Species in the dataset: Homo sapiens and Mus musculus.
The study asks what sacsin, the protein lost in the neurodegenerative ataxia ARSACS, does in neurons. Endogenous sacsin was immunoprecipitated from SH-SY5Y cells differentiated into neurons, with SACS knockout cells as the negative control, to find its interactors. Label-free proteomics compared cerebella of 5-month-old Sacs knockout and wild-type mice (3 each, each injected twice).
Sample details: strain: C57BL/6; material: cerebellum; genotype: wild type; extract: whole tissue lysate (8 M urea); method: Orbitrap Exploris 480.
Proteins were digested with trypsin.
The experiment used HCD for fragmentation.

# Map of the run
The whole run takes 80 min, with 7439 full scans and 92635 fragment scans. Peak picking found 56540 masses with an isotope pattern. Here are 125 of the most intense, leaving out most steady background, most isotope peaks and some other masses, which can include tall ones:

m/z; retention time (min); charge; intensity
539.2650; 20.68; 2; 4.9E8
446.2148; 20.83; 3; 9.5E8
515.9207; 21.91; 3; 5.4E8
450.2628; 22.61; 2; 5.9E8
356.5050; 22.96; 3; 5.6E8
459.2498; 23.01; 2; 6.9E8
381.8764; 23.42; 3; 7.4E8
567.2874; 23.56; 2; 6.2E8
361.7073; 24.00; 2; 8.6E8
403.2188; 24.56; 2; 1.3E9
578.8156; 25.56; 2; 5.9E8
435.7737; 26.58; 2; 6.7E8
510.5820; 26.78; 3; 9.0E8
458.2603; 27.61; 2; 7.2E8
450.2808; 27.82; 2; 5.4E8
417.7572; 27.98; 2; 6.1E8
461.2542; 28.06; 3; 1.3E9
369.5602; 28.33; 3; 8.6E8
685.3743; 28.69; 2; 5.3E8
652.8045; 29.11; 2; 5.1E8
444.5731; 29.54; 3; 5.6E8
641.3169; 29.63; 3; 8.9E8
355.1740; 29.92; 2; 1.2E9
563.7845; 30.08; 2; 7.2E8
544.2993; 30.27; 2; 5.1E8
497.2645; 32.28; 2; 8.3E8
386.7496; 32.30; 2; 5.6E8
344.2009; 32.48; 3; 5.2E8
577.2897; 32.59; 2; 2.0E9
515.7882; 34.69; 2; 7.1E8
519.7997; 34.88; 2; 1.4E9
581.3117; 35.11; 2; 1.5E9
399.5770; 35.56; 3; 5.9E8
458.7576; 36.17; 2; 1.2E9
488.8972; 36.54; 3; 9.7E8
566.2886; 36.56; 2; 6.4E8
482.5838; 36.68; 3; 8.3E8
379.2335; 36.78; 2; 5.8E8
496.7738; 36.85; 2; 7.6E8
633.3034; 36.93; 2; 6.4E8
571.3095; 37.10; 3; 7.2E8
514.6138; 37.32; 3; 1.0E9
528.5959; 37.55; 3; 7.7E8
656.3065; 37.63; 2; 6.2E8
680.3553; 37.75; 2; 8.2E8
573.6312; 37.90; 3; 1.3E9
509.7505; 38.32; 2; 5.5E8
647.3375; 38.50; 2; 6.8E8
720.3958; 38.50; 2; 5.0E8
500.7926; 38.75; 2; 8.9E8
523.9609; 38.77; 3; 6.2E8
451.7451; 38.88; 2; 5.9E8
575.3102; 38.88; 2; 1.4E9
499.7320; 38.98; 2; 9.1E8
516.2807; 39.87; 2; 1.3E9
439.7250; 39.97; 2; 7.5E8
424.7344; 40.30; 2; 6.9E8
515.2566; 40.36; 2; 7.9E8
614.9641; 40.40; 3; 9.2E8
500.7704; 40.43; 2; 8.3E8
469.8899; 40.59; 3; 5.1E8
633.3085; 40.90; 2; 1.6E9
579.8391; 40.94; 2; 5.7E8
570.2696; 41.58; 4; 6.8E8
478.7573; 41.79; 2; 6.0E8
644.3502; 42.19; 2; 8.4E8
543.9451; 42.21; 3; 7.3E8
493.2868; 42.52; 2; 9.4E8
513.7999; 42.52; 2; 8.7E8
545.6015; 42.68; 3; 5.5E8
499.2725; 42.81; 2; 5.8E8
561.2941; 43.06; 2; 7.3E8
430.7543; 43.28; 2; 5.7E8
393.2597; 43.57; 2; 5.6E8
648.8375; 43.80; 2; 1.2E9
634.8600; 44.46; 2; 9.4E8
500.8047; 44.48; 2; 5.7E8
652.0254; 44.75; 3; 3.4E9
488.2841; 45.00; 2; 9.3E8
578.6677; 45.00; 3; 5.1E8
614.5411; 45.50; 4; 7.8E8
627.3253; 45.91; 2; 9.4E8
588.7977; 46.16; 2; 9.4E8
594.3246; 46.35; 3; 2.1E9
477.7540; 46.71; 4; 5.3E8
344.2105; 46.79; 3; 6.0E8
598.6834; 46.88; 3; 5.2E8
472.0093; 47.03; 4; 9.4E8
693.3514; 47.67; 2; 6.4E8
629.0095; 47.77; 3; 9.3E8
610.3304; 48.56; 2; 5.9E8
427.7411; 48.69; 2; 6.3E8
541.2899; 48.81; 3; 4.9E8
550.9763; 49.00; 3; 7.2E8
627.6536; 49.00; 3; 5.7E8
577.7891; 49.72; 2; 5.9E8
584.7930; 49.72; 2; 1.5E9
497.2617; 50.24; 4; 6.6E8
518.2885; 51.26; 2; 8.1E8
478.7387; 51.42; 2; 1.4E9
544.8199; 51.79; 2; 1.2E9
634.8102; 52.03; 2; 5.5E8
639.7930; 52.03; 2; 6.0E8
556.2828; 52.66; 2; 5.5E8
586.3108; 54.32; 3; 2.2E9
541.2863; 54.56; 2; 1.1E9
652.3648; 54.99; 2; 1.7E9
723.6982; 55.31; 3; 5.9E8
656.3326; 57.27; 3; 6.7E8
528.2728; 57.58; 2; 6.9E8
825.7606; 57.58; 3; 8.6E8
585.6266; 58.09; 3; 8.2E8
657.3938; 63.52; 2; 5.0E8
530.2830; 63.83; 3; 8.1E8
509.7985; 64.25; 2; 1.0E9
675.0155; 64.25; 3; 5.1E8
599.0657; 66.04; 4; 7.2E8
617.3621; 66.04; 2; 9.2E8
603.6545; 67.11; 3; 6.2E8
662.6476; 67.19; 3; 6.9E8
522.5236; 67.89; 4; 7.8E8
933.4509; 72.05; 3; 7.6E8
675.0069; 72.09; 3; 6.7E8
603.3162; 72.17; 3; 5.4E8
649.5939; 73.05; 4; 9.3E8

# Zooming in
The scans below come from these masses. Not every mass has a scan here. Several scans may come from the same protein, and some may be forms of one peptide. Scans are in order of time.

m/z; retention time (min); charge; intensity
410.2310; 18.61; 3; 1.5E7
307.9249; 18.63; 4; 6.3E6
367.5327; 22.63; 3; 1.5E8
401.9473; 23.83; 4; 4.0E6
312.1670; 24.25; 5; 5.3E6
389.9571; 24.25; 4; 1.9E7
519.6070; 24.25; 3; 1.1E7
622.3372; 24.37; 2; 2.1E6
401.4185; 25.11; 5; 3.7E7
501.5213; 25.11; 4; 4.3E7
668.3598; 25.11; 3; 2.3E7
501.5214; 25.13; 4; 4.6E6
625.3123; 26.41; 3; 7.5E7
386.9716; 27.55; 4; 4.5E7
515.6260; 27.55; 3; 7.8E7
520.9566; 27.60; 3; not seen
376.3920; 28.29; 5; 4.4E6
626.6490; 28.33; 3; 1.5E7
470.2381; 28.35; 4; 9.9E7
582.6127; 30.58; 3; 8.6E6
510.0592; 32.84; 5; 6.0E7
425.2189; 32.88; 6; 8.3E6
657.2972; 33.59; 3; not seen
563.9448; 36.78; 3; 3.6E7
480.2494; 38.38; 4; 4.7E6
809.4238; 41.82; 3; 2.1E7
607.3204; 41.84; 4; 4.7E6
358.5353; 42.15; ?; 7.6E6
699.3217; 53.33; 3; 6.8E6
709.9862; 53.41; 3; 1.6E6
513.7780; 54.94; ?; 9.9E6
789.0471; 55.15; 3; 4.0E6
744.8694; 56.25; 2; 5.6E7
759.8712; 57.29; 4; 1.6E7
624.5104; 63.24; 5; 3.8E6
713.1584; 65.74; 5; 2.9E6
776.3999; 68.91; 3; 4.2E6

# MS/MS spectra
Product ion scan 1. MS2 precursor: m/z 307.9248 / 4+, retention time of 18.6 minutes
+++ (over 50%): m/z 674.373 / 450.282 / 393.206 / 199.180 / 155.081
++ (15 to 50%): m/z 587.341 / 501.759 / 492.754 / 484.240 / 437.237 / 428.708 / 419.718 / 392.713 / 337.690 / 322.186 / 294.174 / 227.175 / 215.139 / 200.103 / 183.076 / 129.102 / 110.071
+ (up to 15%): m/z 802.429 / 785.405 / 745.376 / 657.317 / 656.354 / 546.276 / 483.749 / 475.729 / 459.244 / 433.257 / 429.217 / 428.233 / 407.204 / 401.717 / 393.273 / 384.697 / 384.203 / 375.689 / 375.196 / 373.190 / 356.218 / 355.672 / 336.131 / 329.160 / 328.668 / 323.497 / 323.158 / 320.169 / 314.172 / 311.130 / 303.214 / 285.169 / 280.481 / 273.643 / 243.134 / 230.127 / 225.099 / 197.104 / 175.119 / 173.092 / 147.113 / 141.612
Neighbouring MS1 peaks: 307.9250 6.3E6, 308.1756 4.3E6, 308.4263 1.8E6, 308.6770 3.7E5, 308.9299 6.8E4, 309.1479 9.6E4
Best candidate: LLEAQSHFRK [confident]
Protein: Spectrin alpha chain, non-erythrocytic 1 (Sptan1, P16546)
Peak labels:
147.113 → y1
303.214 → y2
450.282 → y3
587.341 → y4
294.174 → y4 2+
674.373 → y5
337.690 → y5 2+
802.429 → y6
401.717 → y6 2+
437.237 → y7 2+
501.759 → y8 2+
227.175 → b2
356.218 → b3
129.102 → y1-H2O
433.257 → y3-NH3
785.405 → y6-NH3
392.713 → y6-H2O 2+
393.206 → y6-NH3 2+
428.233 → y7-H2O 2+
492.754 → y8-H2O 2+
199.180 → a2
197.104 → int(SH-CO)
200.103 → int(AQ)
215.139 → int(LE-CO)
225.099 → int(SH)
243.134 → int(LE)
314.172 → int(LEA)
110.071 → Imm-H

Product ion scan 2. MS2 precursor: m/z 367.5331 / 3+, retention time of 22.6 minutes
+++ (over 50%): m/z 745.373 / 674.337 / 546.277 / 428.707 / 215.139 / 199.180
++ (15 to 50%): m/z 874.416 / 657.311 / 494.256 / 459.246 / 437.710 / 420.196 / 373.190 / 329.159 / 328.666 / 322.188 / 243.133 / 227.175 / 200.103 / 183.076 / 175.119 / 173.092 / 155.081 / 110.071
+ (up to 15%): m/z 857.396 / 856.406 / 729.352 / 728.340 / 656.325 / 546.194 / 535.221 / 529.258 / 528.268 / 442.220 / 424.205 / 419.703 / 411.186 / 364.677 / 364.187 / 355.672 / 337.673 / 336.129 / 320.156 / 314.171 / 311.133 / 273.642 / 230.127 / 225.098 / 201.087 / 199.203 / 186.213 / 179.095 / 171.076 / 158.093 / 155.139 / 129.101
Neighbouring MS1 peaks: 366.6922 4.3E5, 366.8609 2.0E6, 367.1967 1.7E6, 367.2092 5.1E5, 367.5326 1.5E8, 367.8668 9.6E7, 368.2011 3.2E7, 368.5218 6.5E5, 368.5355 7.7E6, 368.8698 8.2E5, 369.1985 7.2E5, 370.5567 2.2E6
Against scan 1, this peptide measures about 128.09 Da lighter. Shared peaks include scan 1's b2. Moved by the same mass, divided by the ion's charge: that scan's y2 to 175.119 (y1 here), y3 to 322.188 (y2 here), y4 to 459.246 (y3 here), y4 2+ to 230.127 (y3 2+ here), y5 to 546.277 (y4 here).
Best candidate: LLEAQSHFR [confident]
Protein: Spectrin alpha chain, non-erythrocytic 1 (Sptan1, P16546)
Peak labels:
175.119 → y1
322.188 → y2
459.246 → y3
230.127 → y3 2+
546.277 → y4
273.642 → y4 2+
674.337 → y5
337.673 → y5 2+
745.373 → y6
373.190 → y6 2+
874.416 → y7
437.710 → y7 2+
494.256 → y8 2+
227.175 → b2
158.093 → y1-NH3
442.220 → y3-NH3
528.268 → y4-H2O
656.325 → y5-H2O
657.311 → y5-NH3
328.666 → y5-H2O 2+
329.159 → y5-NH3 2+
728.340 → y6-NH3
364.187 → y6-H2O 2+
364.677 → y6-NH3 2+
856.406 → y7-H2O
857.396 → y7-NH3
428.707 → y7-H2O 2+
199.180 → a2
173.092 → int(EA-CO)
183.076 → int(EA-H2O)
200.103 → int(AQ)
201.087 → int(EA)
215.139 → int(LE-CO)
225.098 → int(SH)
243.133 → int(LE)
314.171 → int(LEA)
110.071 → Imm-H

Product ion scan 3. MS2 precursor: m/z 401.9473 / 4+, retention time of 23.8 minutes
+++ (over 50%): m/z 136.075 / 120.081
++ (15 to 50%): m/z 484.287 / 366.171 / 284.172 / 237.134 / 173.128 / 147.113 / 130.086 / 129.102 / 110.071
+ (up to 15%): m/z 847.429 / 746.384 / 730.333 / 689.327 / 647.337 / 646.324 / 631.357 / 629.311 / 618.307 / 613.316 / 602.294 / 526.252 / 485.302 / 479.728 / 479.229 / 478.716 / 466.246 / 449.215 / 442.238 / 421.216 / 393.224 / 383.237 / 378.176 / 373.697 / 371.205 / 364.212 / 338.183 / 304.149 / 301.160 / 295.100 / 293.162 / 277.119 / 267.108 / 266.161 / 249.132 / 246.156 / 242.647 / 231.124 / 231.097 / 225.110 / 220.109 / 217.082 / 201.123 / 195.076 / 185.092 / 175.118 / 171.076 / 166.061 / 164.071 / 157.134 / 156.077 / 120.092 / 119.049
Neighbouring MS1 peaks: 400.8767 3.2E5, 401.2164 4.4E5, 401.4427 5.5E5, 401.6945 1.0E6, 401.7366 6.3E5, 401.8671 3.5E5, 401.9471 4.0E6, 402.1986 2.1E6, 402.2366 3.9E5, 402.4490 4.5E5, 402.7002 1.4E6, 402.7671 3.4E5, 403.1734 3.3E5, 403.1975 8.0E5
Best candidate: none found

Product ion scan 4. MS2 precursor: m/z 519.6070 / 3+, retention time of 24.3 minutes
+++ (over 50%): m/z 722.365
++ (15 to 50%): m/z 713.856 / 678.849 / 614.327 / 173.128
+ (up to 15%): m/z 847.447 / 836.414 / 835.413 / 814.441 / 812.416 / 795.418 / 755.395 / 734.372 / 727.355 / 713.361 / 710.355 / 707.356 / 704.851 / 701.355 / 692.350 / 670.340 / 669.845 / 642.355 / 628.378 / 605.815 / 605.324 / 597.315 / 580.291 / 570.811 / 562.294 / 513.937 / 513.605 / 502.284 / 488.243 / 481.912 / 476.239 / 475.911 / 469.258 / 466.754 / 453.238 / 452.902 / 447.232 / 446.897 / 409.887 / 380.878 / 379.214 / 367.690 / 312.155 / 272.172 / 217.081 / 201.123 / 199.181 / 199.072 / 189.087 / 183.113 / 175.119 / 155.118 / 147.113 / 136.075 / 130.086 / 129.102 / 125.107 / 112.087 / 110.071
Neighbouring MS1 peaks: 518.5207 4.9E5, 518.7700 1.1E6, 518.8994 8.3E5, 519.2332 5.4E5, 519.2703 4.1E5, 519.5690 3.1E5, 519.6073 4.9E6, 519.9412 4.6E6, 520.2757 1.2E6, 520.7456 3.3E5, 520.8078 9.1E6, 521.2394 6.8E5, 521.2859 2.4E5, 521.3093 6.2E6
Best candidate: LSESHRLHQFFR [confident]
Protein: Spectrin alpha chain, non-erythrocytic 1 (Sptan1, P16546)
Peak labels:
175.119 → y1
469.258 → y3
597.315 → y4
734.372 → y5
367.690 → y5 2+
502.284 → y7 2+
570.811 → y8 2+
614.327 → y9 2+
409.887 → y9 3+
678.849 → y10 2+
452.902 → y10 3+
722.365 → y11 2+
481.912 → y11 3+
201.123 → b2
710.355 → b6
580.291 → y4-NH3
562.294 → y8-NH3 2+
605.324 → y9-H2O 2+
605.815 → y9-NH3 2+
669.845 → y10-H2O 2+
670.340 → y10-NH3 2+
713.361 → y11-H2O 2+
713.856 → y11-NH3 2+
183.113 → b2-H2O
312.155 → b3-H2O
692.350 → b6-H2O
173.128 → a2
513.605 → p-H2O 3+
189.087 → int(SE-CO)
199.072 → int(SE-H2O)
217.081 → int(SE)
110.071 → Imm-H
112.087 → Imm-R-NH3
453.238 → y10 3+ isotope
513.937 → p-H2O 3+ isotope

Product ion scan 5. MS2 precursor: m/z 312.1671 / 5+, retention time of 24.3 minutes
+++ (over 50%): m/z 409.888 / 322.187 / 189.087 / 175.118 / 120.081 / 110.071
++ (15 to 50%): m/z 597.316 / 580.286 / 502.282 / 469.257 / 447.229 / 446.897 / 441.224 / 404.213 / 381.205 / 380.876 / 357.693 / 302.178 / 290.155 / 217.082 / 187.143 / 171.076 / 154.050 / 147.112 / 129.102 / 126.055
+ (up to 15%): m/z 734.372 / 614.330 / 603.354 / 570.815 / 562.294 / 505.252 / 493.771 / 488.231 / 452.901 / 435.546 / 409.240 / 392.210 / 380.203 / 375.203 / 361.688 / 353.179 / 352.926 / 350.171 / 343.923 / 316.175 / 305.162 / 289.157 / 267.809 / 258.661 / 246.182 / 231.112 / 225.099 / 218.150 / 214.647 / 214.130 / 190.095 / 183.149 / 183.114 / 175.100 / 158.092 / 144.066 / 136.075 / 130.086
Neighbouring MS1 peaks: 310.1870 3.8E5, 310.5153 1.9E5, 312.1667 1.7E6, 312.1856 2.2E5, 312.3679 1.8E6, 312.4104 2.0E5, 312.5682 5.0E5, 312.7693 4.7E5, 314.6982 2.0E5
The same neutral mass as scan 4, in a different charge state and at about the same time. The peaks in common include that scan's y3, y4, y5, y7 2+, y8 2+, y9 2+, y9 3+ and y10 3+.
Best candidate: LSESHRLHQFFR [confident]
Protein: Spectrin alpha chain, non-erythrocytic 1 (Sptan1, P16546)
Peak labels:
175.118 → y1
322.187 → y2
469.257 → y3
597.316 → y4
734.372 → y5
502.282 → y7 2+
570.815 → y8 2+
380.876 → y8 3+
614.330 → y9 2+
409.888 → y9 3+
452.901 → y10 3+
158.092 → y1-NH3
305.162 → y2-NH3
580.286 → y4-NH3
493.771 → y7-NH3 2+
562.294 → y8-NH3 2+
183.114 → b2-H2O
189.087 → int(SE-CO)
217.082 → int(SE)
225.099 → int(SH)
110.071 → Imm-H
120.081 → Imm-F

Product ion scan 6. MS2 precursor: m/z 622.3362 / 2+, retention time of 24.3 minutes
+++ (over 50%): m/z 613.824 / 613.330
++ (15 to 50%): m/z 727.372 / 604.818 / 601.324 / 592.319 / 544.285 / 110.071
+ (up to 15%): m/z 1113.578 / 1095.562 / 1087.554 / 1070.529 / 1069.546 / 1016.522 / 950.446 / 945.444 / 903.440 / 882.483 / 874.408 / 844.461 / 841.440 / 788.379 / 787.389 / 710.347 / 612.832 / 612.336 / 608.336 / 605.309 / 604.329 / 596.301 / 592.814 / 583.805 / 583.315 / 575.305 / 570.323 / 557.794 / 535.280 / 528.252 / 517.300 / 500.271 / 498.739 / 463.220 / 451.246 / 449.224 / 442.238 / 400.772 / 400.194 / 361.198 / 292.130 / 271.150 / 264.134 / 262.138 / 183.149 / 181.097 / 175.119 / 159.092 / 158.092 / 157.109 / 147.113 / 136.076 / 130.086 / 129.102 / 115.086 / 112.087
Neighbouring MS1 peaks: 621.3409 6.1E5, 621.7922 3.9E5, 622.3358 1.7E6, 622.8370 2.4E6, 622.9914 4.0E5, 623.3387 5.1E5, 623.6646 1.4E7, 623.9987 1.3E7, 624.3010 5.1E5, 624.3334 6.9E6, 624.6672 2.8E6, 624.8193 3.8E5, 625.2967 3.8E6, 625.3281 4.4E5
Best candidate: RNEVLDRWR [confident]
Protein: Spectrin alpha chain, non-erythrocytic 1 (Sptan1, P16546)
Peak labels:
175.119 → y1
361.198 → y2
517.300 → y3
1087.554 → y8
544.285 → y8 2+
271.150 → b2
400.194 → b3
727.372 → b6
442.238 → b7 2+
1069.546 → b8
535.280 → b8 2+
157.109 → y1-H2O
158.092 → y1-NH3
500.271 → y3-NH3
1070.529 → y8-NH3
710.347 → b6-NH3
613.330 → p-H2O 2+
613.824 → p-NH3 2+
112.087 → Imm-R-NH3
159.092 → Imm-W

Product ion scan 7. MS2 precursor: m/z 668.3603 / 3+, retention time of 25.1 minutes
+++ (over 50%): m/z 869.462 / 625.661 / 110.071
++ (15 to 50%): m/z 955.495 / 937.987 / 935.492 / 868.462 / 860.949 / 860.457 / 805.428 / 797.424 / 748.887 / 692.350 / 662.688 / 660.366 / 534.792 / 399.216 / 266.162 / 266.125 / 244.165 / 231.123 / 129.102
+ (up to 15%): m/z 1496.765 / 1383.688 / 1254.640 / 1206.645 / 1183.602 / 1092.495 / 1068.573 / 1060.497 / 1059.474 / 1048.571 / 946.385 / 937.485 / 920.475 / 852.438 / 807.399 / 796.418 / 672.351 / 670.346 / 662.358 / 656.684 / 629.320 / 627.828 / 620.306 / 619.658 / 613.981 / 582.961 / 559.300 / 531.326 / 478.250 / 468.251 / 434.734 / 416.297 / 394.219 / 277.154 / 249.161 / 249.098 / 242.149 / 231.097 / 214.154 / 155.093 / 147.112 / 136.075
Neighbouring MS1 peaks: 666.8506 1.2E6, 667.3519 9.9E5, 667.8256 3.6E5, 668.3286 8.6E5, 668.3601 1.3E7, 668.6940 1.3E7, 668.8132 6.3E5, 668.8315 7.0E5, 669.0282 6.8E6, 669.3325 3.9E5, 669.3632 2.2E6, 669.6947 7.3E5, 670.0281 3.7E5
Best candidate: KHQLLEADISAHEDRLK [confident]
Protein: Spectrin alpha chain, non-erythrocytic 1 (Sptan1, P16546)
Peak labels:
147.112 → y1
416.297 → y3
531.326 → y4
660.366 → y5
797.424 → y6
399.216 → y6 2+
868.462 → y7
434.734 → y7 2+
955.495 → y8
478.250 → y8 2+
1068.573 → y9
534.792 → y9 2+
1183.602 → y10
1254.640 → y11
627.828 → y11 2+
1383.688 → y12
692.350 → y12 2+
1496.765 → y13
748.887 → y13 2+
805.428 → y14 2+
869.462 → y15 2+
937.987 → y16 2+
625.661 → y16 3+
266.162 → b2
394.219 → b3
935.492 → b8
468.251 → b8 2+
1048.571 → b9
1206.645 → b11
672.351 → b12 2+
129.102 → y1-H2O
937.485 → y8-H2O
796.418 → y14-H2O 2+
860.457 → y15-H2O 2+
860.949 → y15-NH3 2+
559.300 → b10-H2O 2+
920.475 → b16-NH3 2+
662.358 → p-H2O 3+
662.688 → p-NH3 3+
214.154 → int(QL-CO)
242.149 → int(QL)
266.125 → int(HQ)
110.071 → Imm-H

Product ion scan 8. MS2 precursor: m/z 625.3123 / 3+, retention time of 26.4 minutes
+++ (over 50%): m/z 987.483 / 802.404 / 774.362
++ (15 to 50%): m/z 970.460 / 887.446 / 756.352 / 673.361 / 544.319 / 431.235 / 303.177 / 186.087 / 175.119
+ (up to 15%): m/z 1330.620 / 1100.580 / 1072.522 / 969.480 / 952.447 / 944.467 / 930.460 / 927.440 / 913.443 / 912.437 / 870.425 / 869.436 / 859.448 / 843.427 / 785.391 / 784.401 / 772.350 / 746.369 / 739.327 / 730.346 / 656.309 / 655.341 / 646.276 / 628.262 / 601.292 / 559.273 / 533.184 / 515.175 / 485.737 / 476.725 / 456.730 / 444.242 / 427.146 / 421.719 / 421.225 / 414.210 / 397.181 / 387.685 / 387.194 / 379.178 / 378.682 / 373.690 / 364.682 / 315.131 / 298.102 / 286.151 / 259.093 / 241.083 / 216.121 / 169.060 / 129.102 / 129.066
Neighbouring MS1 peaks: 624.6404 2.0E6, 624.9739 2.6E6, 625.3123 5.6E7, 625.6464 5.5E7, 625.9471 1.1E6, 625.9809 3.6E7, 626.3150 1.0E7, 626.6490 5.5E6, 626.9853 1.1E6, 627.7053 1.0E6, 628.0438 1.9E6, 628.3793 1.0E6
Best candidate: KLSDDNTIGQEEIQQR [confident]
Protein: Spectrin alpha chain, non-erythrocytic 1 (Sptan1, P16546)
Peak labels:
175.119 → y1
303.177 → y2
431.235 → y3
216.121 → y3 2+
544.319 → y4
673.361 → y5
802.404 → y6
930.460 → y7
987.483 → y8
444.242 → b4
559.273 → b5
774.362 → b7
387.685 → b7 2+
887.446 → b8
944.467 → b9
1072.522 → b10
601.292 → b11 2+
1330.620 → b12
286.151 → y2-NH3
414.210 → y3-NH3
784.401 → y6-H2O
913.443 → y7-NH3
456.730 → y7-H2O 2+
969.480 → y8-H2O
970.460 → y8-NH3
485.737 → y8-NH3 2+
756.352 → b7-H2O
378.682 → b7-H2O 2+
869.436 → b8-H2O
870.425 → b8-NH3
927.440 → b9-NH3
746.369 → a7
859.448 → a8
186.087 → int(GQ)
241.083 → int(EE-H2O)
259.093 → int(EE)
315.131 → int(GQE)

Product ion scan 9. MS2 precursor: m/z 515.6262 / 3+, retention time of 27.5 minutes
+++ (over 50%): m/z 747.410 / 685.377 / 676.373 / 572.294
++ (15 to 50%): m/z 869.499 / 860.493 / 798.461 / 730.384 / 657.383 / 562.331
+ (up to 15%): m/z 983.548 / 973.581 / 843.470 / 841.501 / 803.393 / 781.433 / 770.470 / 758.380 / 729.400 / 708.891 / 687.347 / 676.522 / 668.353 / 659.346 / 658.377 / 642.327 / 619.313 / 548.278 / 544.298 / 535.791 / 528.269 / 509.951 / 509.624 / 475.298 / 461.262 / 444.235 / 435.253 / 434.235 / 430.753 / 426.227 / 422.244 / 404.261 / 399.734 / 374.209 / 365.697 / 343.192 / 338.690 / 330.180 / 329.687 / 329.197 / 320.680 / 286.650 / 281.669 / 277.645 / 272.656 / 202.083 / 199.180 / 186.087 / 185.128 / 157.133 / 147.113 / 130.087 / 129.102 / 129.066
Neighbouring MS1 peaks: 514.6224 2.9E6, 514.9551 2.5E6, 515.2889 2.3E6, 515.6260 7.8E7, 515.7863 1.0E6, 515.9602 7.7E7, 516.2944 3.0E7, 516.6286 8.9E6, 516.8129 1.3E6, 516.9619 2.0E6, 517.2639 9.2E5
Best candidate: RWTQLLANSATRK [confident]
Protein: Spectrin alpha chain, non-erythrocytic 1 (Sptan1, P16546)
Peak labels:
147.113 → y1
404.261 → y3
475.298 → y4
562.331 → y5
281.669 → y5 2+
676.373 → y6
338.690 → y6 2+
747.410 → y7
374.209 → y7 2+
860.493 → y8
430.753 → y8 2+
973.581 → y9
444.235 → b3
572.294 → b4
286.650 → b4 2+
685.377 → b5
798.461 → b6
399.734 → b6 2+
869.499 → b7
435.253 → b7 2+
983.548 → b8
535.791 → b9 2+
129.102 → y1-H2O
130.087 → y1-NH3
659.346 → y6-NH3
329.687 → y6-H2O 2+
330.180 → y6-NH3 2+
729.400 → y7-H2O
730.384 → y7-NH3
365.697 → y7-NH3 2+
843.470 → y8-NH3
426.227 → b3-H2O
277.645 → b4-H2O 2+
668.353 → b5-NH3
781.433 → b6-NH3
544.298 → a4
657.383 → a5
770.470 → a6
841.501 → a7
509.624 → p-H2O 3+
509.951 → p-NH3 3+
157.133 → int(LA-CO)
185.128 → int(LA)
186.087 → int(AN)
202.083 → int(NS)

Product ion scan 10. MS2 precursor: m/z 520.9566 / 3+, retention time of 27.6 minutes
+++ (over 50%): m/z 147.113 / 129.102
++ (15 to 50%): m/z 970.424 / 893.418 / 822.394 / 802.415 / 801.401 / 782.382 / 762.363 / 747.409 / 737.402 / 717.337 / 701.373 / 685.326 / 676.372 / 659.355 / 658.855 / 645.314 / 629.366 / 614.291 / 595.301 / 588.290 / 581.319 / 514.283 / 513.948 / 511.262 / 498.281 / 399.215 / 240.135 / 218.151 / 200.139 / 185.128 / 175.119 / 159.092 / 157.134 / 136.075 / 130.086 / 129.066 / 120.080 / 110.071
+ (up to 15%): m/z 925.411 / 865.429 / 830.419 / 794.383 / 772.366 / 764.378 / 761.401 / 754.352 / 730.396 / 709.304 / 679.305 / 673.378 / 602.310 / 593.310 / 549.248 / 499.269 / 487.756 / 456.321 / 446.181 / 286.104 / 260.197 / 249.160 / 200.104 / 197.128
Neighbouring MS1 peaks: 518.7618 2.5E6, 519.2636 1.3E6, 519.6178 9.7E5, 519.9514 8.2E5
Best candidate: RW[+15.9949]TQLLANSATRK [doubtful]
Protein: Spectrin alpha chain, non-erythrocytic 1 (Sptan1, P16546), if the peptide is right
Peak labels:
147.113 → y1
676.372 → y6
747.409 → y7
588.290 → b4
701.373 → b5
129.102 → y1-H2O
130.086 → y1-NH3
399.215 → b6-NH3 2+
673.378 → a5
159.092 → Imm-W

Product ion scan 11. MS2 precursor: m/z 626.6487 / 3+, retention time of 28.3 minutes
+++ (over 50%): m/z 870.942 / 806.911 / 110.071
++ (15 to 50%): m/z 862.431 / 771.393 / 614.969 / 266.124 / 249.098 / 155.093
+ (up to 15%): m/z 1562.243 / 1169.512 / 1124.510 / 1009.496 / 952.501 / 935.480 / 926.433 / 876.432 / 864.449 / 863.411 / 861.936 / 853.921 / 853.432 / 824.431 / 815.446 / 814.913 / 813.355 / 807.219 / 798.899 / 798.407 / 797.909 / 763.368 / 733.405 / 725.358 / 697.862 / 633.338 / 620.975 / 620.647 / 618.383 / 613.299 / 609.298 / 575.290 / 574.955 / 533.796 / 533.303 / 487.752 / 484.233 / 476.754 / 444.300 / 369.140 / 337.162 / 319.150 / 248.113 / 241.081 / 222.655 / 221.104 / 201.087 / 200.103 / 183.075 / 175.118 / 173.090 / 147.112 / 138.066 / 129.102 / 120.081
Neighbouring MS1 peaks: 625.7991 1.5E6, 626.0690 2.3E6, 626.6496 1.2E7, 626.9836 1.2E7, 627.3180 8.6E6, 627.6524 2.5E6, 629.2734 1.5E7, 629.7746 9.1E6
Best candidate: HQAFEAELHANADRIR [confident]
Protein: Spectrin alpha chain, non-erythrocytic 1 (Sptan1, P16546)
Peak labels:
175.118 → y1
444.300 → y3
222.655 → y3 2+
815.446 → y7
952.501 → y8
476.754 → y8 2+
533.303 → y9 2+
633.338 → y11 2+
697.862 → y12 2+
771.393 → y13 2+
806.911 → y14 2+
870.942 → y15 2+
266.124 → b2
337.162 → b3
484.233 → b4
813.355 → b7
926.433 → b8
935.480 → y8-NH3
797.909 → y14-H2O 2+
861.936 → y15-H2O 2+
862.431 → y15-NH3 2+
248.113 → b2-H2O
249.098 → b2-NH3
319.150 → b3-H2O
620.647 → p-H2O 3+
620.975 → p-NH3 3+
173.090 → int(EA-CO)
183.075 → int(EA-H2O)
200.103 → int(QA)
201.087 → int(EA)
110.071 → Imm-H
120.081 → Imm-F

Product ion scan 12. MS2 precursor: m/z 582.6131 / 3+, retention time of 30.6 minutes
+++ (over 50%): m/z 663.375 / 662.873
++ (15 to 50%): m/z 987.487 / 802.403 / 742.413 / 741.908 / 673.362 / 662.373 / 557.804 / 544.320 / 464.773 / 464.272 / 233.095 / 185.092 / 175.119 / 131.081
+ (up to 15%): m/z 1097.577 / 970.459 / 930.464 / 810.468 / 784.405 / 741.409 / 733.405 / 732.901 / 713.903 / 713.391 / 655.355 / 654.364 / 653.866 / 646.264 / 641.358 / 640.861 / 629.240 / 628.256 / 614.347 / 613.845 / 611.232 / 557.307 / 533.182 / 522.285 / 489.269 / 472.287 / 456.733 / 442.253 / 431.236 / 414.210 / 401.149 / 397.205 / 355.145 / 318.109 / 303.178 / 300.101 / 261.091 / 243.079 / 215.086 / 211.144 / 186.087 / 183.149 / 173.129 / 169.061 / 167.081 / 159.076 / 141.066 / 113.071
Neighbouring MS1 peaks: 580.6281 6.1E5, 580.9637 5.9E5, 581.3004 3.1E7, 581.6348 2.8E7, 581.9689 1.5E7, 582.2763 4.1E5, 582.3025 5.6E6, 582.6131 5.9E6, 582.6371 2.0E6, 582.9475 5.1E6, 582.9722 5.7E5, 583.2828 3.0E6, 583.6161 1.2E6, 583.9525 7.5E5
Compared with scan 8, this peptide measures about 128.10 Da lighter. Shared peaks include scan 8's y1, y2, y3, y4, y5, y6, y7 and y8. Shifted by that mass: scan 8's b7 to 646.264 (b6 here).
Best candidate: LSDDNTIGQEEIQQR [confident]
Protein: Spectrin alpha chain, non-erythrocytic 1 (Sptan1, P16546)
Peak labels:
175.119 → y1
303.178 → y2
431.236 → y3
544.320 → y4
673.362 → y5
802.403 → y6
930.464 → y7
987.487 → y8
646.264 → b6
414.210 → y3-NH3
655.355 → y5-H2O
456.733 → y7-H2O 2+
970.459 → y8-NH3
628.256 → b6-H2O
629.240 → b6-NH3
173.129 → a2

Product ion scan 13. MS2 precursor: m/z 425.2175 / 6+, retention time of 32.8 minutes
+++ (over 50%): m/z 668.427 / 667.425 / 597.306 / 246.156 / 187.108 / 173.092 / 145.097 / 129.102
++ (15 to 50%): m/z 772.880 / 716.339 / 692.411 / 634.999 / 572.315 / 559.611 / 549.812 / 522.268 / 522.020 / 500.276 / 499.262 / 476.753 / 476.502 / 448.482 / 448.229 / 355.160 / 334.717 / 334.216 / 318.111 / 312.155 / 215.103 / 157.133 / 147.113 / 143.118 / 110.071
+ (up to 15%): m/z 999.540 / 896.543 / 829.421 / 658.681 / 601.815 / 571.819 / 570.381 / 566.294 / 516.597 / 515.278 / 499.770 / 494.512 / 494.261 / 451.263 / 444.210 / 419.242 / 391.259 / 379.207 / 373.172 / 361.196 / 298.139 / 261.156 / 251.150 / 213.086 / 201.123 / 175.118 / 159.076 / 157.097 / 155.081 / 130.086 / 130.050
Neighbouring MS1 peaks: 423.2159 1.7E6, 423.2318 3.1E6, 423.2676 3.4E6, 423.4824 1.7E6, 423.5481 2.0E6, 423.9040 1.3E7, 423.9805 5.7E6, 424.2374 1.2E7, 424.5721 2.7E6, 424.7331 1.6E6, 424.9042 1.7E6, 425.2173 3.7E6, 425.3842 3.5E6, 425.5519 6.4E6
Best candidate: DVTGAEALLERHQEHRTEIDAR [confident]
Protein: Spectrin alpha chain, non-erythrocytic 1 (Sptan1, P16546)
Peak labels:
175.118 → y1
246.156 → y2
499.262 → y8 2+
516.597 → y12 3+
559.611 → y13 3+
597.306 → y14 3+
634.999 → y15 3+
658.681 → y16 3+
215.103 → b2
373.172 → b4
444.210 → b5
298.139 → b3-H2O
355.160 → b4-H2O
187.108 → a2
110.071 → Imm-H

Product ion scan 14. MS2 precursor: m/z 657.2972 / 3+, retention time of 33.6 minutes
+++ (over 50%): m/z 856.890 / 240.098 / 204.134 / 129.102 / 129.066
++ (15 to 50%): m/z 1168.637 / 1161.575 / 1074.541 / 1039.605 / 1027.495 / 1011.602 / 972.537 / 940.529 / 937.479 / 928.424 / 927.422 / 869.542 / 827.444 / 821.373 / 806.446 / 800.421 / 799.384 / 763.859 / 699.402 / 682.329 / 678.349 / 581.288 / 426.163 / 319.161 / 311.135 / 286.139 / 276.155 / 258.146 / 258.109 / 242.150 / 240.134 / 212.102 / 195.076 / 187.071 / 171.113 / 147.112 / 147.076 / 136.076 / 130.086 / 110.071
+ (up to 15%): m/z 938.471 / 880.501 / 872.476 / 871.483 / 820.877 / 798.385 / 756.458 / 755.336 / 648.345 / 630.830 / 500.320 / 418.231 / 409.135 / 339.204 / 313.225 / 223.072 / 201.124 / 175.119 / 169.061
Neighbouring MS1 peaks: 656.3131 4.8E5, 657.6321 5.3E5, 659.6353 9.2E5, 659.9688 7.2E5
Best candidate: EQADYCVSHMKPYVDGK [confident]
Protein: Spectrin alpha chain, non-erythrocytic 1 (Sptan1, P16546)
Peak labels:
147.112 → y1
204.134 → y2
319.161 → y3
418.231 → y4
581.288 → y5
678.349 → y6
806.446 → y7
937.479 → y8
1074.541 → y9
1161.575 → y10
630.830 → y11 2+
682.329 → y12 2+
763.859 → y13 2+
821.373 → y14 2+
856.890 → y15 2+
258.109 → b2
129.102 → y1-H2O
130.086 → y1-NH3
755.336 → y13-NH3 2+
240.098 → b2-H2O
311.135 → b3-H2O
426.163 → b4-H2O
187.071 → int(AD)
110.071 → Imm-H
136.076 → Imm-Y

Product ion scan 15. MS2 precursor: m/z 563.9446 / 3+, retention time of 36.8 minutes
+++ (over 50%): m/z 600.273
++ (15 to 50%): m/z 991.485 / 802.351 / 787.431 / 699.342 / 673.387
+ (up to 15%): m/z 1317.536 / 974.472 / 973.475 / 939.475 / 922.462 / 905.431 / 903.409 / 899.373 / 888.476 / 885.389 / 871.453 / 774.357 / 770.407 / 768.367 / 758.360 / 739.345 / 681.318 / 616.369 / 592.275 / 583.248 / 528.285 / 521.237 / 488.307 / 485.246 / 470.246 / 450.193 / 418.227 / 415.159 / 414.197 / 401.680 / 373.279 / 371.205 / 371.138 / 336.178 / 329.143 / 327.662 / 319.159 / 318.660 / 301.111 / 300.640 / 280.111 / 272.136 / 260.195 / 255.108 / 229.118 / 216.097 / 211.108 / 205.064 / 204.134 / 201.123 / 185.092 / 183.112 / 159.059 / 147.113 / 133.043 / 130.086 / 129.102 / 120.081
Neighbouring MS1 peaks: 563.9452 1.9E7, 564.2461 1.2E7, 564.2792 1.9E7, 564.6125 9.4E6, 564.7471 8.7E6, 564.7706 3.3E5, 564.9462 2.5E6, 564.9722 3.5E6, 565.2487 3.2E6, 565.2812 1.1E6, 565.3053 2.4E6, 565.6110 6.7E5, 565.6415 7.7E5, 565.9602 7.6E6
Best candidate: DRVNDVCTNGQDLIK [confident]
Protein: Spectrin alpha chain, non-erythrocytic 1 (Sptan1, P16546)
Peak labels:
147.113 → y1
260.195 → y2
373.279 → y3
488.307 → y4
616.369 → y5
673.387 → y6
787.431 → y7
888.476 → y8
991.485 → y9
272.136 → b2
371.205 → b3
485.246 → b4
600.273 → b5
300.640 → b5 2+
699.342 → b6
802.351 → b7
401.680 → b7 2+
1317.536 → b12
129.102 → y1-H2O
130.086 → y1-NH3
770.407 → y7-NH3
871.453 → y8-NH3
973.475 → y9-H2O
255.108 → b2-NH3
583.248 → b5-NH3
885.389 → b8-H2O
774.357 → a7
201.123 → int(DL-CO)
205.064 → int(CT)
216.097 → int(TN)
229.118 → int(DL)
329.143 → int(VND)
414.197 → int(GQDL)
415.159 → int(NGQD)

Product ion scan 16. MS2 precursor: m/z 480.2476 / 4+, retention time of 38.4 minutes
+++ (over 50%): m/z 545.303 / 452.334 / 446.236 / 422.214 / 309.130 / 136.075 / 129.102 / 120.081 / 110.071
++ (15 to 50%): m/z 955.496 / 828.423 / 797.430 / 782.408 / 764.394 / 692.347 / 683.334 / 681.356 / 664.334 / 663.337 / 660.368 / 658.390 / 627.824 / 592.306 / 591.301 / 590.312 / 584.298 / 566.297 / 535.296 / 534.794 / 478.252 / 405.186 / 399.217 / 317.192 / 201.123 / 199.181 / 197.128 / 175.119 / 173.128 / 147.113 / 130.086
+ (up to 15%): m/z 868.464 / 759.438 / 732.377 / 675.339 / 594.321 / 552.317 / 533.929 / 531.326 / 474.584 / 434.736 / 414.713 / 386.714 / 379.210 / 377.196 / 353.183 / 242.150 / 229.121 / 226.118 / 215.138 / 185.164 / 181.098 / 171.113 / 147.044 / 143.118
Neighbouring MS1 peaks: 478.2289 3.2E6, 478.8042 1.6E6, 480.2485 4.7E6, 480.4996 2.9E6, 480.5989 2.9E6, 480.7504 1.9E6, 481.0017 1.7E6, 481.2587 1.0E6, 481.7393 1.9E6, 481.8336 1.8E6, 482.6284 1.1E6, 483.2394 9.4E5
Compared with scan 7, this peptide measures about 85.10 Da lighter. Recurring here: scan 7's y6 2+, y7, y7 2+, y8, y8 2+, y9 2+, y11 2+ and y12 2+. Moved by the same mass: scan 7's b3 to 309.130 (b2 here).
Best candidate: [+43.0058]-HQLLEADISAHEDRLK [leaning]
Protein: Spectrin alpha chain, non-erythrocytic 1 (Sptan1, P16546), if the peptide is right
Peak labels:
147.113 → y1
531.326 → y4
660.368 → y5
797.430 → y6
399.217 → y6 2+
868.464 → y7
434.736 → y7 2+
955.496 → y8
478.252 → y8 2+
534.794 → y9 2+
592.306 → y10 2+
627.824 → y11 2+
692.347 → y12 2+
309.130 → b2
422.214 → b3
535.296 → b4
591.301 → b15 3+
129.102 → y1-H2O
130.086 → y1-NH3
683.334 → y12-H2O 2+
405.186 → b3-NH3
110.071 → Imm-H

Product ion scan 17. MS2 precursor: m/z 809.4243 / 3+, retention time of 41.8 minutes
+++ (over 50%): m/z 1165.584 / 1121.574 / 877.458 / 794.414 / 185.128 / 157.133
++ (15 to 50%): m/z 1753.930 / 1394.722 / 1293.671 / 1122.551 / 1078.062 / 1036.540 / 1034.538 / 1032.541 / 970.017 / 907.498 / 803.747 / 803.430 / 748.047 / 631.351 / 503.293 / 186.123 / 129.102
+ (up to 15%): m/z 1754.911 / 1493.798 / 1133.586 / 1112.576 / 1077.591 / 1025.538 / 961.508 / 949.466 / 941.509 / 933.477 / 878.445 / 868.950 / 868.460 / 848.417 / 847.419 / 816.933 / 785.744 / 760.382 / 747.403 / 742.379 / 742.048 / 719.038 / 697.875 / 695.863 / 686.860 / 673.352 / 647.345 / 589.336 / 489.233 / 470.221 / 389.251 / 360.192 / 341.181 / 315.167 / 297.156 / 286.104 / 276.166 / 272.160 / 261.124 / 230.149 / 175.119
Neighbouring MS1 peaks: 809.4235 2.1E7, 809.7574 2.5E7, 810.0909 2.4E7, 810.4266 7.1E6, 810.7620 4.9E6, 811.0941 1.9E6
Best candidate: ALSSEGKPYVTKEELYQNLTR [confident]
Protein: Spectrin alpha chain, non-erythrocytic 1 (Sptan1, P16546)
Peak labels:
175.119 → y1
276.166 → y2
389.251 → y3
503.293 → y4
631.351 → y5
794.414 → y6
907.498 → y7
1036.540 → y8
1165.584 → y9
1293.671 → y10
647.345 → y10 2+
1394.722 → y11
697.875 → y11 2+
1493.798 → y12
747.403 → y12 2+
1753.930 → y14
877.458 → y14 2+
941.509 → y15 2+
970.017 → y16 2+
1034.538 → y17 2+
1078.062 → y18 2+
719.038 → y18 3+
1121.574 → y19 2+
748.047 → y19 3+
785.744 → y20 3+
185.128 → b2
272.160 → b3
673.352 → b7
933.477 → b9
1032.541 → b10
1133.586 → b11
695.863 → b13 2+
760.382 → b14 2+
816.933 → b15 2+
186.123 → y3-H2O 2+
868.460 → y14-H2O 2+
868.950 → y14-NH3 2+
961.508 → y16-NH3 2+
1025.538 → y17-H2O 2+
1112.576 → y19-H2O 2+
341.181 → b4-H2O
470.221 → b5-H2O
686.860 → b13-H2O 2+
157.133 → a2
803.430 → p-H2O 3+
803.747 → p-NH3 3+
230.149 → int(TK)
261.124 → int(PY)
297.156 → int(EGK-H2O)
315.167 → int(EGK)
360.192 → int(PYV)
589.336 → int(PYVTK)

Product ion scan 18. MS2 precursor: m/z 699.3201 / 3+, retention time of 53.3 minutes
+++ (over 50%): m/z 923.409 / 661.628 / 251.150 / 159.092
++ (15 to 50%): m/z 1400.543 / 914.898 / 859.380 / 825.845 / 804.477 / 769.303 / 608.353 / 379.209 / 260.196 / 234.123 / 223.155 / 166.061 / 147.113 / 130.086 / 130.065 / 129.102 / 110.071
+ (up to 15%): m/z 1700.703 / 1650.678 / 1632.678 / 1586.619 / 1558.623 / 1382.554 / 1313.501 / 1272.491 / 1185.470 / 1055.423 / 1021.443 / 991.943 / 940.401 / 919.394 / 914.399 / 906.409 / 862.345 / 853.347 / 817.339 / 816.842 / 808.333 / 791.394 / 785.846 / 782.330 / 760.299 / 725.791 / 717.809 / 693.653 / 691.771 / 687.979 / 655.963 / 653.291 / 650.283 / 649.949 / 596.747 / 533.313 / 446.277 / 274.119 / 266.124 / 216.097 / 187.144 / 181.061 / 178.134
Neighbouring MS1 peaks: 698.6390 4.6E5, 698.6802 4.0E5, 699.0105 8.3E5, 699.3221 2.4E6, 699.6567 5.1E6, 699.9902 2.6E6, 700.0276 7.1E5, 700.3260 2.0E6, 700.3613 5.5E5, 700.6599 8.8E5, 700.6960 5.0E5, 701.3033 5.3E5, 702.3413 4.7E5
Best candidate: LHQFFRDMDDEESWIK [confident]
Protein: Spectrin alpha chain, non-erythrocytic 1 (Sptan1, P16546)
Peak labels:
147.113 → y1
260.196 → y2
446.277 → y3
533.313 → y4
791.394 → y6
1021.443 → y8
785.846 → y12 2+
859.380 → y13 2+
923.409 → y14 2+
991.943 → y15 2+
661.628 → y15 3+
251.150 → b2
379.209 → b3
653.291 → b10 2+
717.809 → b11 2+
782.330 → b12 2+
1650.678 → b13
825.845 → b13 2+
129.102 → y1-H2O
130.086 → y1-NH3
914.399 → y14-H2O 2+
914.898 → y14-NH3 2+
1632.678 → b13-H2O
816.842 → b13-H2O 2+
817.339 → b13-NH3 2+
223.155 → a2
693.653 → p-NH3 3+
266.124 → int(HQ)
274.119 → int(SW)
110.071 → Imm-H
159.092 → Imm-W

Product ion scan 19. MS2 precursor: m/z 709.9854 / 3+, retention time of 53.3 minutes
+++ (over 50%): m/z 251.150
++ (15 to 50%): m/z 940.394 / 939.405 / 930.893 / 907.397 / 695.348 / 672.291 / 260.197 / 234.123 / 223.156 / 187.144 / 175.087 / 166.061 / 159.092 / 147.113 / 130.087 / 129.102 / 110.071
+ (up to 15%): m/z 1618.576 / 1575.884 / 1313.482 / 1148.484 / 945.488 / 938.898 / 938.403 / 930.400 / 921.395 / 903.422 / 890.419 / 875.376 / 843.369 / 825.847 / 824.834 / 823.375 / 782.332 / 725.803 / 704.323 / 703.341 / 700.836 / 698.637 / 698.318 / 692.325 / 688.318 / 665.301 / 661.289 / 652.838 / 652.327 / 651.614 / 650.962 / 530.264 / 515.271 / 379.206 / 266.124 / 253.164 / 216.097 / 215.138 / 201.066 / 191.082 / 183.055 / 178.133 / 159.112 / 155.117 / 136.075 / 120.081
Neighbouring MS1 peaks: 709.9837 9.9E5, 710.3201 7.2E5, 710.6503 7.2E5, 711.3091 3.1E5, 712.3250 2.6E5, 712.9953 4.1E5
Compared with scan 18, the neutral mass is about 32.00 Da heavier. Shared peaks include scan 18's b2, b3, b12 2+, b13 2+, y1 and y2. Shifted by that mass, divided by the ion's charge: that scan's y13 2+ to 875.376, y14 2+ to 939.405, y15 3+ to 672.291.
Best candidate: LHQFFRDMDDEESW[+31.9898]IK [fairly confident]
Protein: Spectrin alpha chain, non-erythrocytic 1 (Sptan1, P16546)
Peak labels:
147.113 → y1
260.197 → y2
938.403 → y7
875.376 → y13 2+
939.405 → y14 2+
672.291 → y15 3+
251.150 → b2
379.206 → b3
782.332 → b12 2+
825.847 → b13 2+
129.102 → y1-H2O
130.087 → y1-NH3
930.400 → y14-H2O 2+
930.893 → y14-NH3 2+
223.156 → a2
266.124 → int(HQ)
110.071 → Imm-H
120.081 → Imm-F
159.092 → Imm-W

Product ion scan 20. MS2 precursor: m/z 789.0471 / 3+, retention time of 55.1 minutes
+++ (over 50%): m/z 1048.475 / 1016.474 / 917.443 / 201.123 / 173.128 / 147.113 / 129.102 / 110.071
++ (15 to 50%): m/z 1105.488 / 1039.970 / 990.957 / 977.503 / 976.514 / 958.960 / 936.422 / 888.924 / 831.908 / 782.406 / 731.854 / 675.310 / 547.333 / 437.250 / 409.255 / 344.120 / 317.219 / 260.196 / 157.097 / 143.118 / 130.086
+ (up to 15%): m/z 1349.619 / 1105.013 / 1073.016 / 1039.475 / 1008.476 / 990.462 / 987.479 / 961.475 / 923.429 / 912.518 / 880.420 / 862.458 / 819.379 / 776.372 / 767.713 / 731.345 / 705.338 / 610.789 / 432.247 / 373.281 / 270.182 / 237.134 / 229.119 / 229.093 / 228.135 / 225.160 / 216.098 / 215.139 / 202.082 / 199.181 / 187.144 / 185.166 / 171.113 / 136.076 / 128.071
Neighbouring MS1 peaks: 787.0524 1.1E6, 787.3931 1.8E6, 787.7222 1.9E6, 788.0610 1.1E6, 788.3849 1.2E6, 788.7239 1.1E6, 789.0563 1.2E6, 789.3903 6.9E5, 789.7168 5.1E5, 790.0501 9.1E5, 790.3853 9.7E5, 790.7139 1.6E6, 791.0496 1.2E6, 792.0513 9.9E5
Best candidate: GVIDM[+15.9949]GNSLIERGAC[+57.0215]AGSEDAVK [fairly confident]
Protein: Spectrin alpha chain, non-erythrocytic 1 (Sptan1, P16546)
Peak labels:
147.113 → y1
317.219 → y3
432.247 → y4
705.338 → y7
776.372 → y8
936.422 → y9
610.789 → y12 2+
1349.619 → y13
675.310 → y13 2+
731.854 → y14 2+
831.908 → y16 2+
888.924 → y17 2+
917.443 → y18 2+
990.957 → y19 2+
1048.475 → y20 2+
1105.013 → y21 2+
157.097 → b2
270.182 → b3
130.086 → y1-NH3
880.420 → y17-NH3 2+
958.960 → y19-CH4SO 2+
1016.474 → y20-CH4SO 2+
1039.475 → y20-H2O 2+
1039.970 → y20-NH3 2+
1073.016 → y21-CH4SO 2+
129.102 → a2
767.713 → p-CH4SO 3+
143.118 → int(AV-CO)
171.113 → int(AV)
173.128 → int(SL-CO)
201.123 → int(SL)
202.082 → int(NS)
216.098 → int(AGS)
229.119 → int(ID)

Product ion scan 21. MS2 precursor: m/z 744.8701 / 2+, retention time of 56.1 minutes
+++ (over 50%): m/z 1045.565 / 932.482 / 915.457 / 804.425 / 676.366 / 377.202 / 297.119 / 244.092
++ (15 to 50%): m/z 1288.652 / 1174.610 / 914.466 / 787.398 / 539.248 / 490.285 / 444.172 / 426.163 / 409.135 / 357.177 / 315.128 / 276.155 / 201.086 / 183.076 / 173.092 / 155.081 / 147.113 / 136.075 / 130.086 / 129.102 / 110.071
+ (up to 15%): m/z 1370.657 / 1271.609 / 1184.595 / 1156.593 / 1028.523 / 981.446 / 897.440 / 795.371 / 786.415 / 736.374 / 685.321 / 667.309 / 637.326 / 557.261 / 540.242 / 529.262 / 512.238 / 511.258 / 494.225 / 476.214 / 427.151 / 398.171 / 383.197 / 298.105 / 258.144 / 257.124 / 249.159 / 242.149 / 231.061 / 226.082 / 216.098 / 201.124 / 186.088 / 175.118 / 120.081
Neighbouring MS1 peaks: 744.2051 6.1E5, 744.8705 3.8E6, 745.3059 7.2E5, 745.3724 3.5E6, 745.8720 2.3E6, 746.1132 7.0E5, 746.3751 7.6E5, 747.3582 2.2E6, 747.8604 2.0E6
Best candidate: EANELQQWITEK [confident]
Protein: Spectrin alpha chain, non-erythrocytic 1 (Sptan1, P16546)
Peak labels:
147.113 → y1
276.155 → y2
377.202 → y3
490.285 → y4
676.366 → y5
804.425 → y6
932.482 → y7
1045.565 → y8
1174.610 → y9
1288.652 → y10
201.086 → b2
315.128 → b3
444.172 → b4
557.261 → b5
685.321 → b6
129.102 → y1-H2O
130.086 → y1-NH3
258.144 → y2-H2O
786.415 → y6-H2O
787.398 → y6-NH3
914.466 → y7-H2O
915.457 → y7-NH3
1156.593 → y9-H2O
183.076 → b2-H2O
297.119 → b3-H2O
298.105 → b3-NH3
426.163 → b4-H2O
539.248 → b5-H2O
667.309 → b6-H2O
981.446 → b8-H2O
173.092 → a2
529.262 → a5
186.088 → int(AN)
216.098 → int(NE-CO)
226.082 → int(NE-H2O)
242.149 → int(LQ)
244.092 → int(NE)
257.124 → int(QQ)
357.177 → int(NEL)

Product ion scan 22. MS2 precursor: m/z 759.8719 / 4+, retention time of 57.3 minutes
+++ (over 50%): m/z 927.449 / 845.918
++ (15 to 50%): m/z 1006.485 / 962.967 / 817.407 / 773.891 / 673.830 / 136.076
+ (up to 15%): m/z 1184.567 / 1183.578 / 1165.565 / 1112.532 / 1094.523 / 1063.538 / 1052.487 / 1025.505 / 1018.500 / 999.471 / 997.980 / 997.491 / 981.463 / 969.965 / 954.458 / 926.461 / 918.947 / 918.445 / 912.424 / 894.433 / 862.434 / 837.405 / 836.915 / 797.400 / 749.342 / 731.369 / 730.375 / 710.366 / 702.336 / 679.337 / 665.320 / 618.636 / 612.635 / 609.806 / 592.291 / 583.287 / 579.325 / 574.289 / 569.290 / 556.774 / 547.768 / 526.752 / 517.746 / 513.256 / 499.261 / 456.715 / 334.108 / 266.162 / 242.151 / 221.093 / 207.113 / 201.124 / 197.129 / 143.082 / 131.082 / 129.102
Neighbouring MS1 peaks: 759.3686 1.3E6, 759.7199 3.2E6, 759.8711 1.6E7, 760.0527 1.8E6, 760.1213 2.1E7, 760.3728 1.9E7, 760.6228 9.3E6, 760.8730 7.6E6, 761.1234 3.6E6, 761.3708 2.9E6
Best candidate: KHEALMSDLSAYGSSIQALREQAQSC[+57.0215]R [confident]
Protein: Spectrin alpha chain, non-erythrocytic 1 (Sptan1, P16546)
Peak labels:
749.342 → y6
517.746 → y8 2+
574.289 → y9 2+
609.806 → y10 2+
730.375 → y12 2+
773.891 → y13 2+
817.407 → y14 2+
927.449 → y16 2+
618.636 → y16 3+
962.967 → y17 2+
1006.485 → y18 2+
266.162 → b2
579.325 → b5
710.366 → b6
797.400 → b7
912.424 → b8
456.715 → b8 2+
1025.505 → b9
513.256 → b9 2+
1112.532 → b10
556.774 → b10 2+
1183.578 → b11
592.291 → b11 2+
673.830 → b12 2+
702.336 → b13 2+
845.918 → b16 2+
918.445 → y16-H2O 2+
954.458 → y17-NH3 2+
997.980 → y18-NH3 2+
1094.523 → b10-H2O
547.768 → b10-H2O 2+
1165.565 → b11-H2O
583.287 → b11-H2O 2+
201.124 → int(LS)
221.093 → int(YG)
242.151 → int(IQ)
334.108 → int(MSD)
136.076 → Imm-Y
918.947 → y16-H2O 2+ isotope

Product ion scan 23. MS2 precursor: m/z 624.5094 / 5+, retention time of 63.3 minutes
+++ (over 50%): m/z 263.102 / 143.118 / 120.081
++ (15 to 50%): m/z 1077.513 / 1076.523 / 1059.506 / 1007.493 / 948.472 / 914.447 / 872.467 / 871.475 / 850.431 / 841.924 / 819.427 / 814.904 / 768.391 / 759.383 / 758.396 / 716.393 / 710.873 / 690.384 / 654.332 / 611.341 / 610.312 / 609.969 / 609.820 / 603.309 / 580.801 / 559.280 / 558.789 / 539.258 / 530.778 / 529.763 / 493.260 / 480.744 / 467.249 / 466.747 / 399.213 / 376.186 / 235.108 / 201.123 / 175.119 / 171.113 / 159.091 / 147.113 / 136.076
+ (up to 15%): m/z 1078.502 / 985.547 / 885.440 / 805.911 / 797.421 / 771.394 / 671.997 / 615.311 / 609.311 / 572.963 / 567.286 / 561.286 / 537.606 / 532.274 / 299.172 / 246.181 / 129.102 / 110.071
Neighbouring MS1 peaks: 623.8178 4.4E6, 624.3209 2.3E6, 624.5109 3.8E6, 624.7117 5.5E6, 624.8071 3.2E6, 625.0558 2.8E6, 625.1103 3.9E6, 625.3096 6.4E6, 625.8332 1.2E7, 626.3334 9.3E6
Best candidate: ALREAHDAFRSSLSSAQADFNQLAELDR [fairly confident]
Protein: Spectrin alpha chain, non-erythrocytic 1 (Sptan1, P16546)
Peak labels:
175.119 → y1
532.274 → y4
603.309 → y5
716.393 → y6
771.394 → b14 2+
814.904 → b15 2+
850.431 → b16 2+
567.286 → b16 3+
914.447 → b17 2+
609.969 → b17 3+
1007.493 → b19 2+
671.997 → b19 3+
805.911 → b15-H2O 2+
841.924 → b16-NH3 2+
110.071 → Imm-H
120.081 → Imm-F

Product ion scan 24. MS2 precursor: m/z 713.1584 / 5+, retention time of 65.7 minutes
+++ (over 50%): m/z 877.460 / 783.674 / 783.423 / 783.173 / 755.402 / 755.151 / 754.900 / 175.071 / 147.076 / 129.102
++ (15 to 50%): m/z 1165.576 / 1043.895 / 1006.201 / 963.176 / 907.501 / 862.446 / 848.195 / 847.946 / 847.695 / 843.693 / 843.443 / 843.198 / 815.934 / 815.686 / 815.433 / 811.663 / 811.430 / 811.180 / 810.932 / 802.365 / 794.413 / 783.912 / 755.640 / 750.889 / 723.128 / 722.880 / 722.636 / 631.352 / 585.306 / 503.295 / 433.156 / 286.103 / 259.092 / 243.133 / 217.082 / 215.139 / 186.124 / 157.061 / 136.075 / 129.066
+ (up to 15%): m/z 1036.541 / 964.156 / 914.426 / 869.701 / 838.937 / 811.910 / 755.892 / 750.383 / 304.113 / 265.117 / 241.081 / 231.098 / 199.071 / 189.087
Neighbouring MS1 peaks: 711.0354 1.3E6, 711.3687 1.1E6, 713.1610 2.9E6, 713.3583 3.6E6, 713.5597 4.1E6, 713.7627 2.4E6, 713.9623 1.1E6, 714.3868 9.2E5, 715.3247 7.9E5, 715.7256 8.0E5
Relative to scan 17, this peptide measures about 1135.50 Da heavier. Recurring here: that scan's y4, y5, y6, y7, y8, y9 and y14 2+.
Best candidate: SSEEIESAFRALSSEGKPYVTKEELYQNLTR [fairly confident]
Protein: Spectrin alpha chain, non-erythrocytic 1 (Sptan1, P16546)
Peak labels:
503.295 → y4
631.352 → y5
794.413 → y6
907.501 → y7
1036.541 → y8
1165.576 → y9
877.460 → y14 2+
585.306 → y14 3+
963.176 → y25 3+
175.071 → b2
304.113 → b3
433.156 → b4
186.124 → y3-H2O 2+
157.061 → b2-H2O
286.103 → b3-H2O
147.076 → a2
136.075 → Imm-Y

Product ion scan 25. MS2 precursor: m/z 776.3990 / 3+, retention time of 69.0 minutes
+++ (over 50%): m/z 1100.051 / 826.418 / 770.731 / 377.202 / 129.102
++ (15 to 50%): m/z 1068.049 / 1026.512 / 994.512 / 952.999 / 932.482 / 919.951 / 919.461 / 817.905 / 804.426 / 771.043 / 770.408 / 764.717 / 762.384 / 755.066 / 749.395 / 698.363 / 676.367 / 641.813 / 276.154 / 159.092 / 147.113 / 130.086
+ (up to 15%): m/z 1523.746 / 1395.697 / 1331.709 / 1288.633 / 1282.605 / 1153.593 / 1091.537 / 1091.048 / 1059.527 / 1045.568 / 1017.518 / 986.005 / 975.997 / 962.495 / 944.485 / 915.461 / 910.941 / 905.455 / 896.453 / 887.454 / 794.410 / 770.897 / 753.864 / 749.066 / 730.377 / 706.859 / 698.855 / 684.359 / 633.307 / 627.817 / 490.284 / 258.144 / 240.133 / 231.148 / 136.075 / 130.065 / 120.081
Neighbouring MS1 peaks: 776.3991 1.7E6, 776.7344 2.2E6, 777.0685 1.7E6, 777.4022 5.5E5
Compared with scan 21, this peptide measures about 838.45 Da heavier. Recurring here: that scan's y2, y3, y4, y5, y6, y7, y8 and y10. Moved by the same mass: scan 21's b3 to 1153.593 (b9 here), b4 to 1282.605 (b10 here), b5 to 1395.697 (b11 here), b6 to 1523.746 (b12 here).
Best candidate: KFM[+15.9949]LFREANELQQWITEK [confident]
Protein: Spectrin alpha chain, non-erythrocytic 1 (Sptan1, P16546)
Peak labels:
147.113 → y1
276.154 → y2
377.202 → y3
490.284 → y4
676.367 → y5
804.426 → y6
932.482 → y7
1045.568 → y8
1288.633 → y10
896.453 → y14 2+
952.999 → y15 2+
1100.051 → y17 2+
1153.593 → b9
1282.605 → b10
641.813 → b10 2+
1395.697 → b11
698.363 → b11 2+
1523.746 → b12
762.384 → b12 2+
826.418 → b13 2+
919.461 → b14 2+
975.997 → b15 2+
1026.512 → b16 2+
1091.048 → b17 2+
129.102 → y1-H2O
130.086 → y1-NH3
258.144 → y2-H2O
915.461 → y7-NH3
887.454 → y14-H2O 2+
944.485 → y15-NH3 2+
1068.049 → y17-CH4SO 2+
1091.537 → y17-NH3 2+
633.307 → b10-NH3 2+
1331.709 → b11-CH4SO
753.864 → b12-NH3 2+
817.905 → b13-NH3 2+
910.941 → b14-NH3 2+
1017.518 → b16-H2O 2+
755.066 → p-CH4SO 3+
770.408 → p-H2O 3+
770.731 → p-NH3 3+
120.081 → Imm-F
159.092 → Imm-W

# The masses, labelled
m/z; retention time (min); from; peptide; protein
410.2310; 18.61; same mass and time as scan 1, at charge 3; LLEAQSHFRK; Sptan1
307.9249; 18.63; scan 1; LLEAQSHFRK; Sptan1
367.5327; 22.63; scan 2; LLEAQSHFR; Sptan1
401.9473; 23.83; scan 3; unlabelled; -
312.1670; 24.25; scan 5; LSESHRLHQFFR; Sptan1
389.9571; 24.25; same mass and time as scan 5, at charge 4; LSESHRLHQFFR; Sptan1
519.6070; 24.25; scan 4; LSESHRLHQFFR; Sptan1
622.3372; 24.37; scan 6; RNEVLDRWR; Sptan1
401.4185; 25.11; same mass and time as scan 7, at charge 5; KHQLLEADISAHEDRLK; Sptan1
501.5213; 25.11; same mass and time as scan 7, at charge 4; KHQLLEADISAHEDRLK; Sptan1
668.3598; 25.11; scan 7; KHQLLEADISAHEDRLK; Sptan1
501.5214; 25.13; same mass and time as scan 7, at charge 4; KHQLLEADISAHEDRLK; Sptan1
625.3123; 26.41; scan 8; KLSDDNTIGQEEIQQR; Sptan1
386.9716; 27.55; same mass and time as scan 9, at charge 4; RWTQLLANSATRK; Sptan1
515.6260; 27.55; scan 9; RWTQLLANSATRK; Sptan1
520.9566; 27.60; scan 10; RW[+15.9949]TQLLANSATRK (only a guess); Sptan1, if the peptide is right
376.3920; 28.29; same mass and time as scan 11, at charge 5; HQAFEAELHANADRIR; Sptan1
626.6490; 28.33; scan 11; HQAFEAELHANADRIR; Sptan1
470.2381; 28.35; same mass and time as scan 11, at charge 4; HQAFEAELHANADRIR; Sptan1
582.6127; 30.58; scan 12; LSDDNTIGQEEIQQR; Sptan1
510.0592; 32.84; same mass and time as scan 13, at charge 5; DVTGAEALLERHQEHRTEIDAR; Sptan1
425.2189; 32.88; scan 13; DVTGAEALLERHQEHRTEIDAR; Sptan1
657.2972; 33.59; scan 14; EQADYCVSHMKPYVDGK; Sptan1
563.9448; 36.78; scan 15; DRVNDVCTNGQDLIK; Sptan1
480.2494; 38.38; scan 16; [+43.0058]-HQLLEADISAHEDRLK (uncertain); Sptan1, if the peptide is right
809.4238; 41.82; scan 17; ALSSEGKPYVTKEELYQNLTR; Sptan1
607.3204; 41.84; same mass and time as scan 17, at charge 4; ALSSEGKPYVTKEELYQNLTR; Sptan1
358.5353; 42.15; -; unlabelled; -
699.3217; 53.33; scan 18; LHQFFRDMDDEESWIK; Sptan1
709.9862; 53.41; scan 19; LHQFFRDMDDEESW[+31.9898]IK; Sptan1
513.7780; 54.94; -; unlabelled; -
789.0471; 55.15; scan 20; GVIDM[+15.9949]GNSLIERGAC[+57.0215]AGSEDAVK; Sptan1
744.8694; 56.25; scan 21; EANELQQWITEK; Sptan1
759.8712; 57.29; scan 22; KHEALMSDLSAYGSSIQALREQAQSC[+57.0215]R; Sptan1
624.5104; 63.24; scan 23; ALREAHDAFRSSLSSAQADFNQLAELDR; Sptan1
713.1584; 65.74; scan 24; SSEEIESAFRALSSEGKPYVTKEELYQNLTR; Sptan1
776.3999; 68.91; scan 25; KFM[+15.9949]LFREANELQQWITEK; Sptan1

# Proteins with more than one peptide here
- Scans 1, 2, 4, 5, 6, 7, 8, 9, 11, 12, 13, 14, 15, 17, 18, 19, 20, 21, 22, 23, 24 and 25: 20 peptides of Spectrin alpha chain, non-erythrocytic 1 (Sptan1, P16546). These scans cover residues 931-957, 1093-1110, 1370-1391, 1526-1534, 1592-1630, 1699-1715, 1760-1781, 1829-1844, 1924-1938, 2064-2076, 2079-2088, 2128-2155 and 2405-2452 of its 2472 residues. Scans 10 and 16 may belong here too.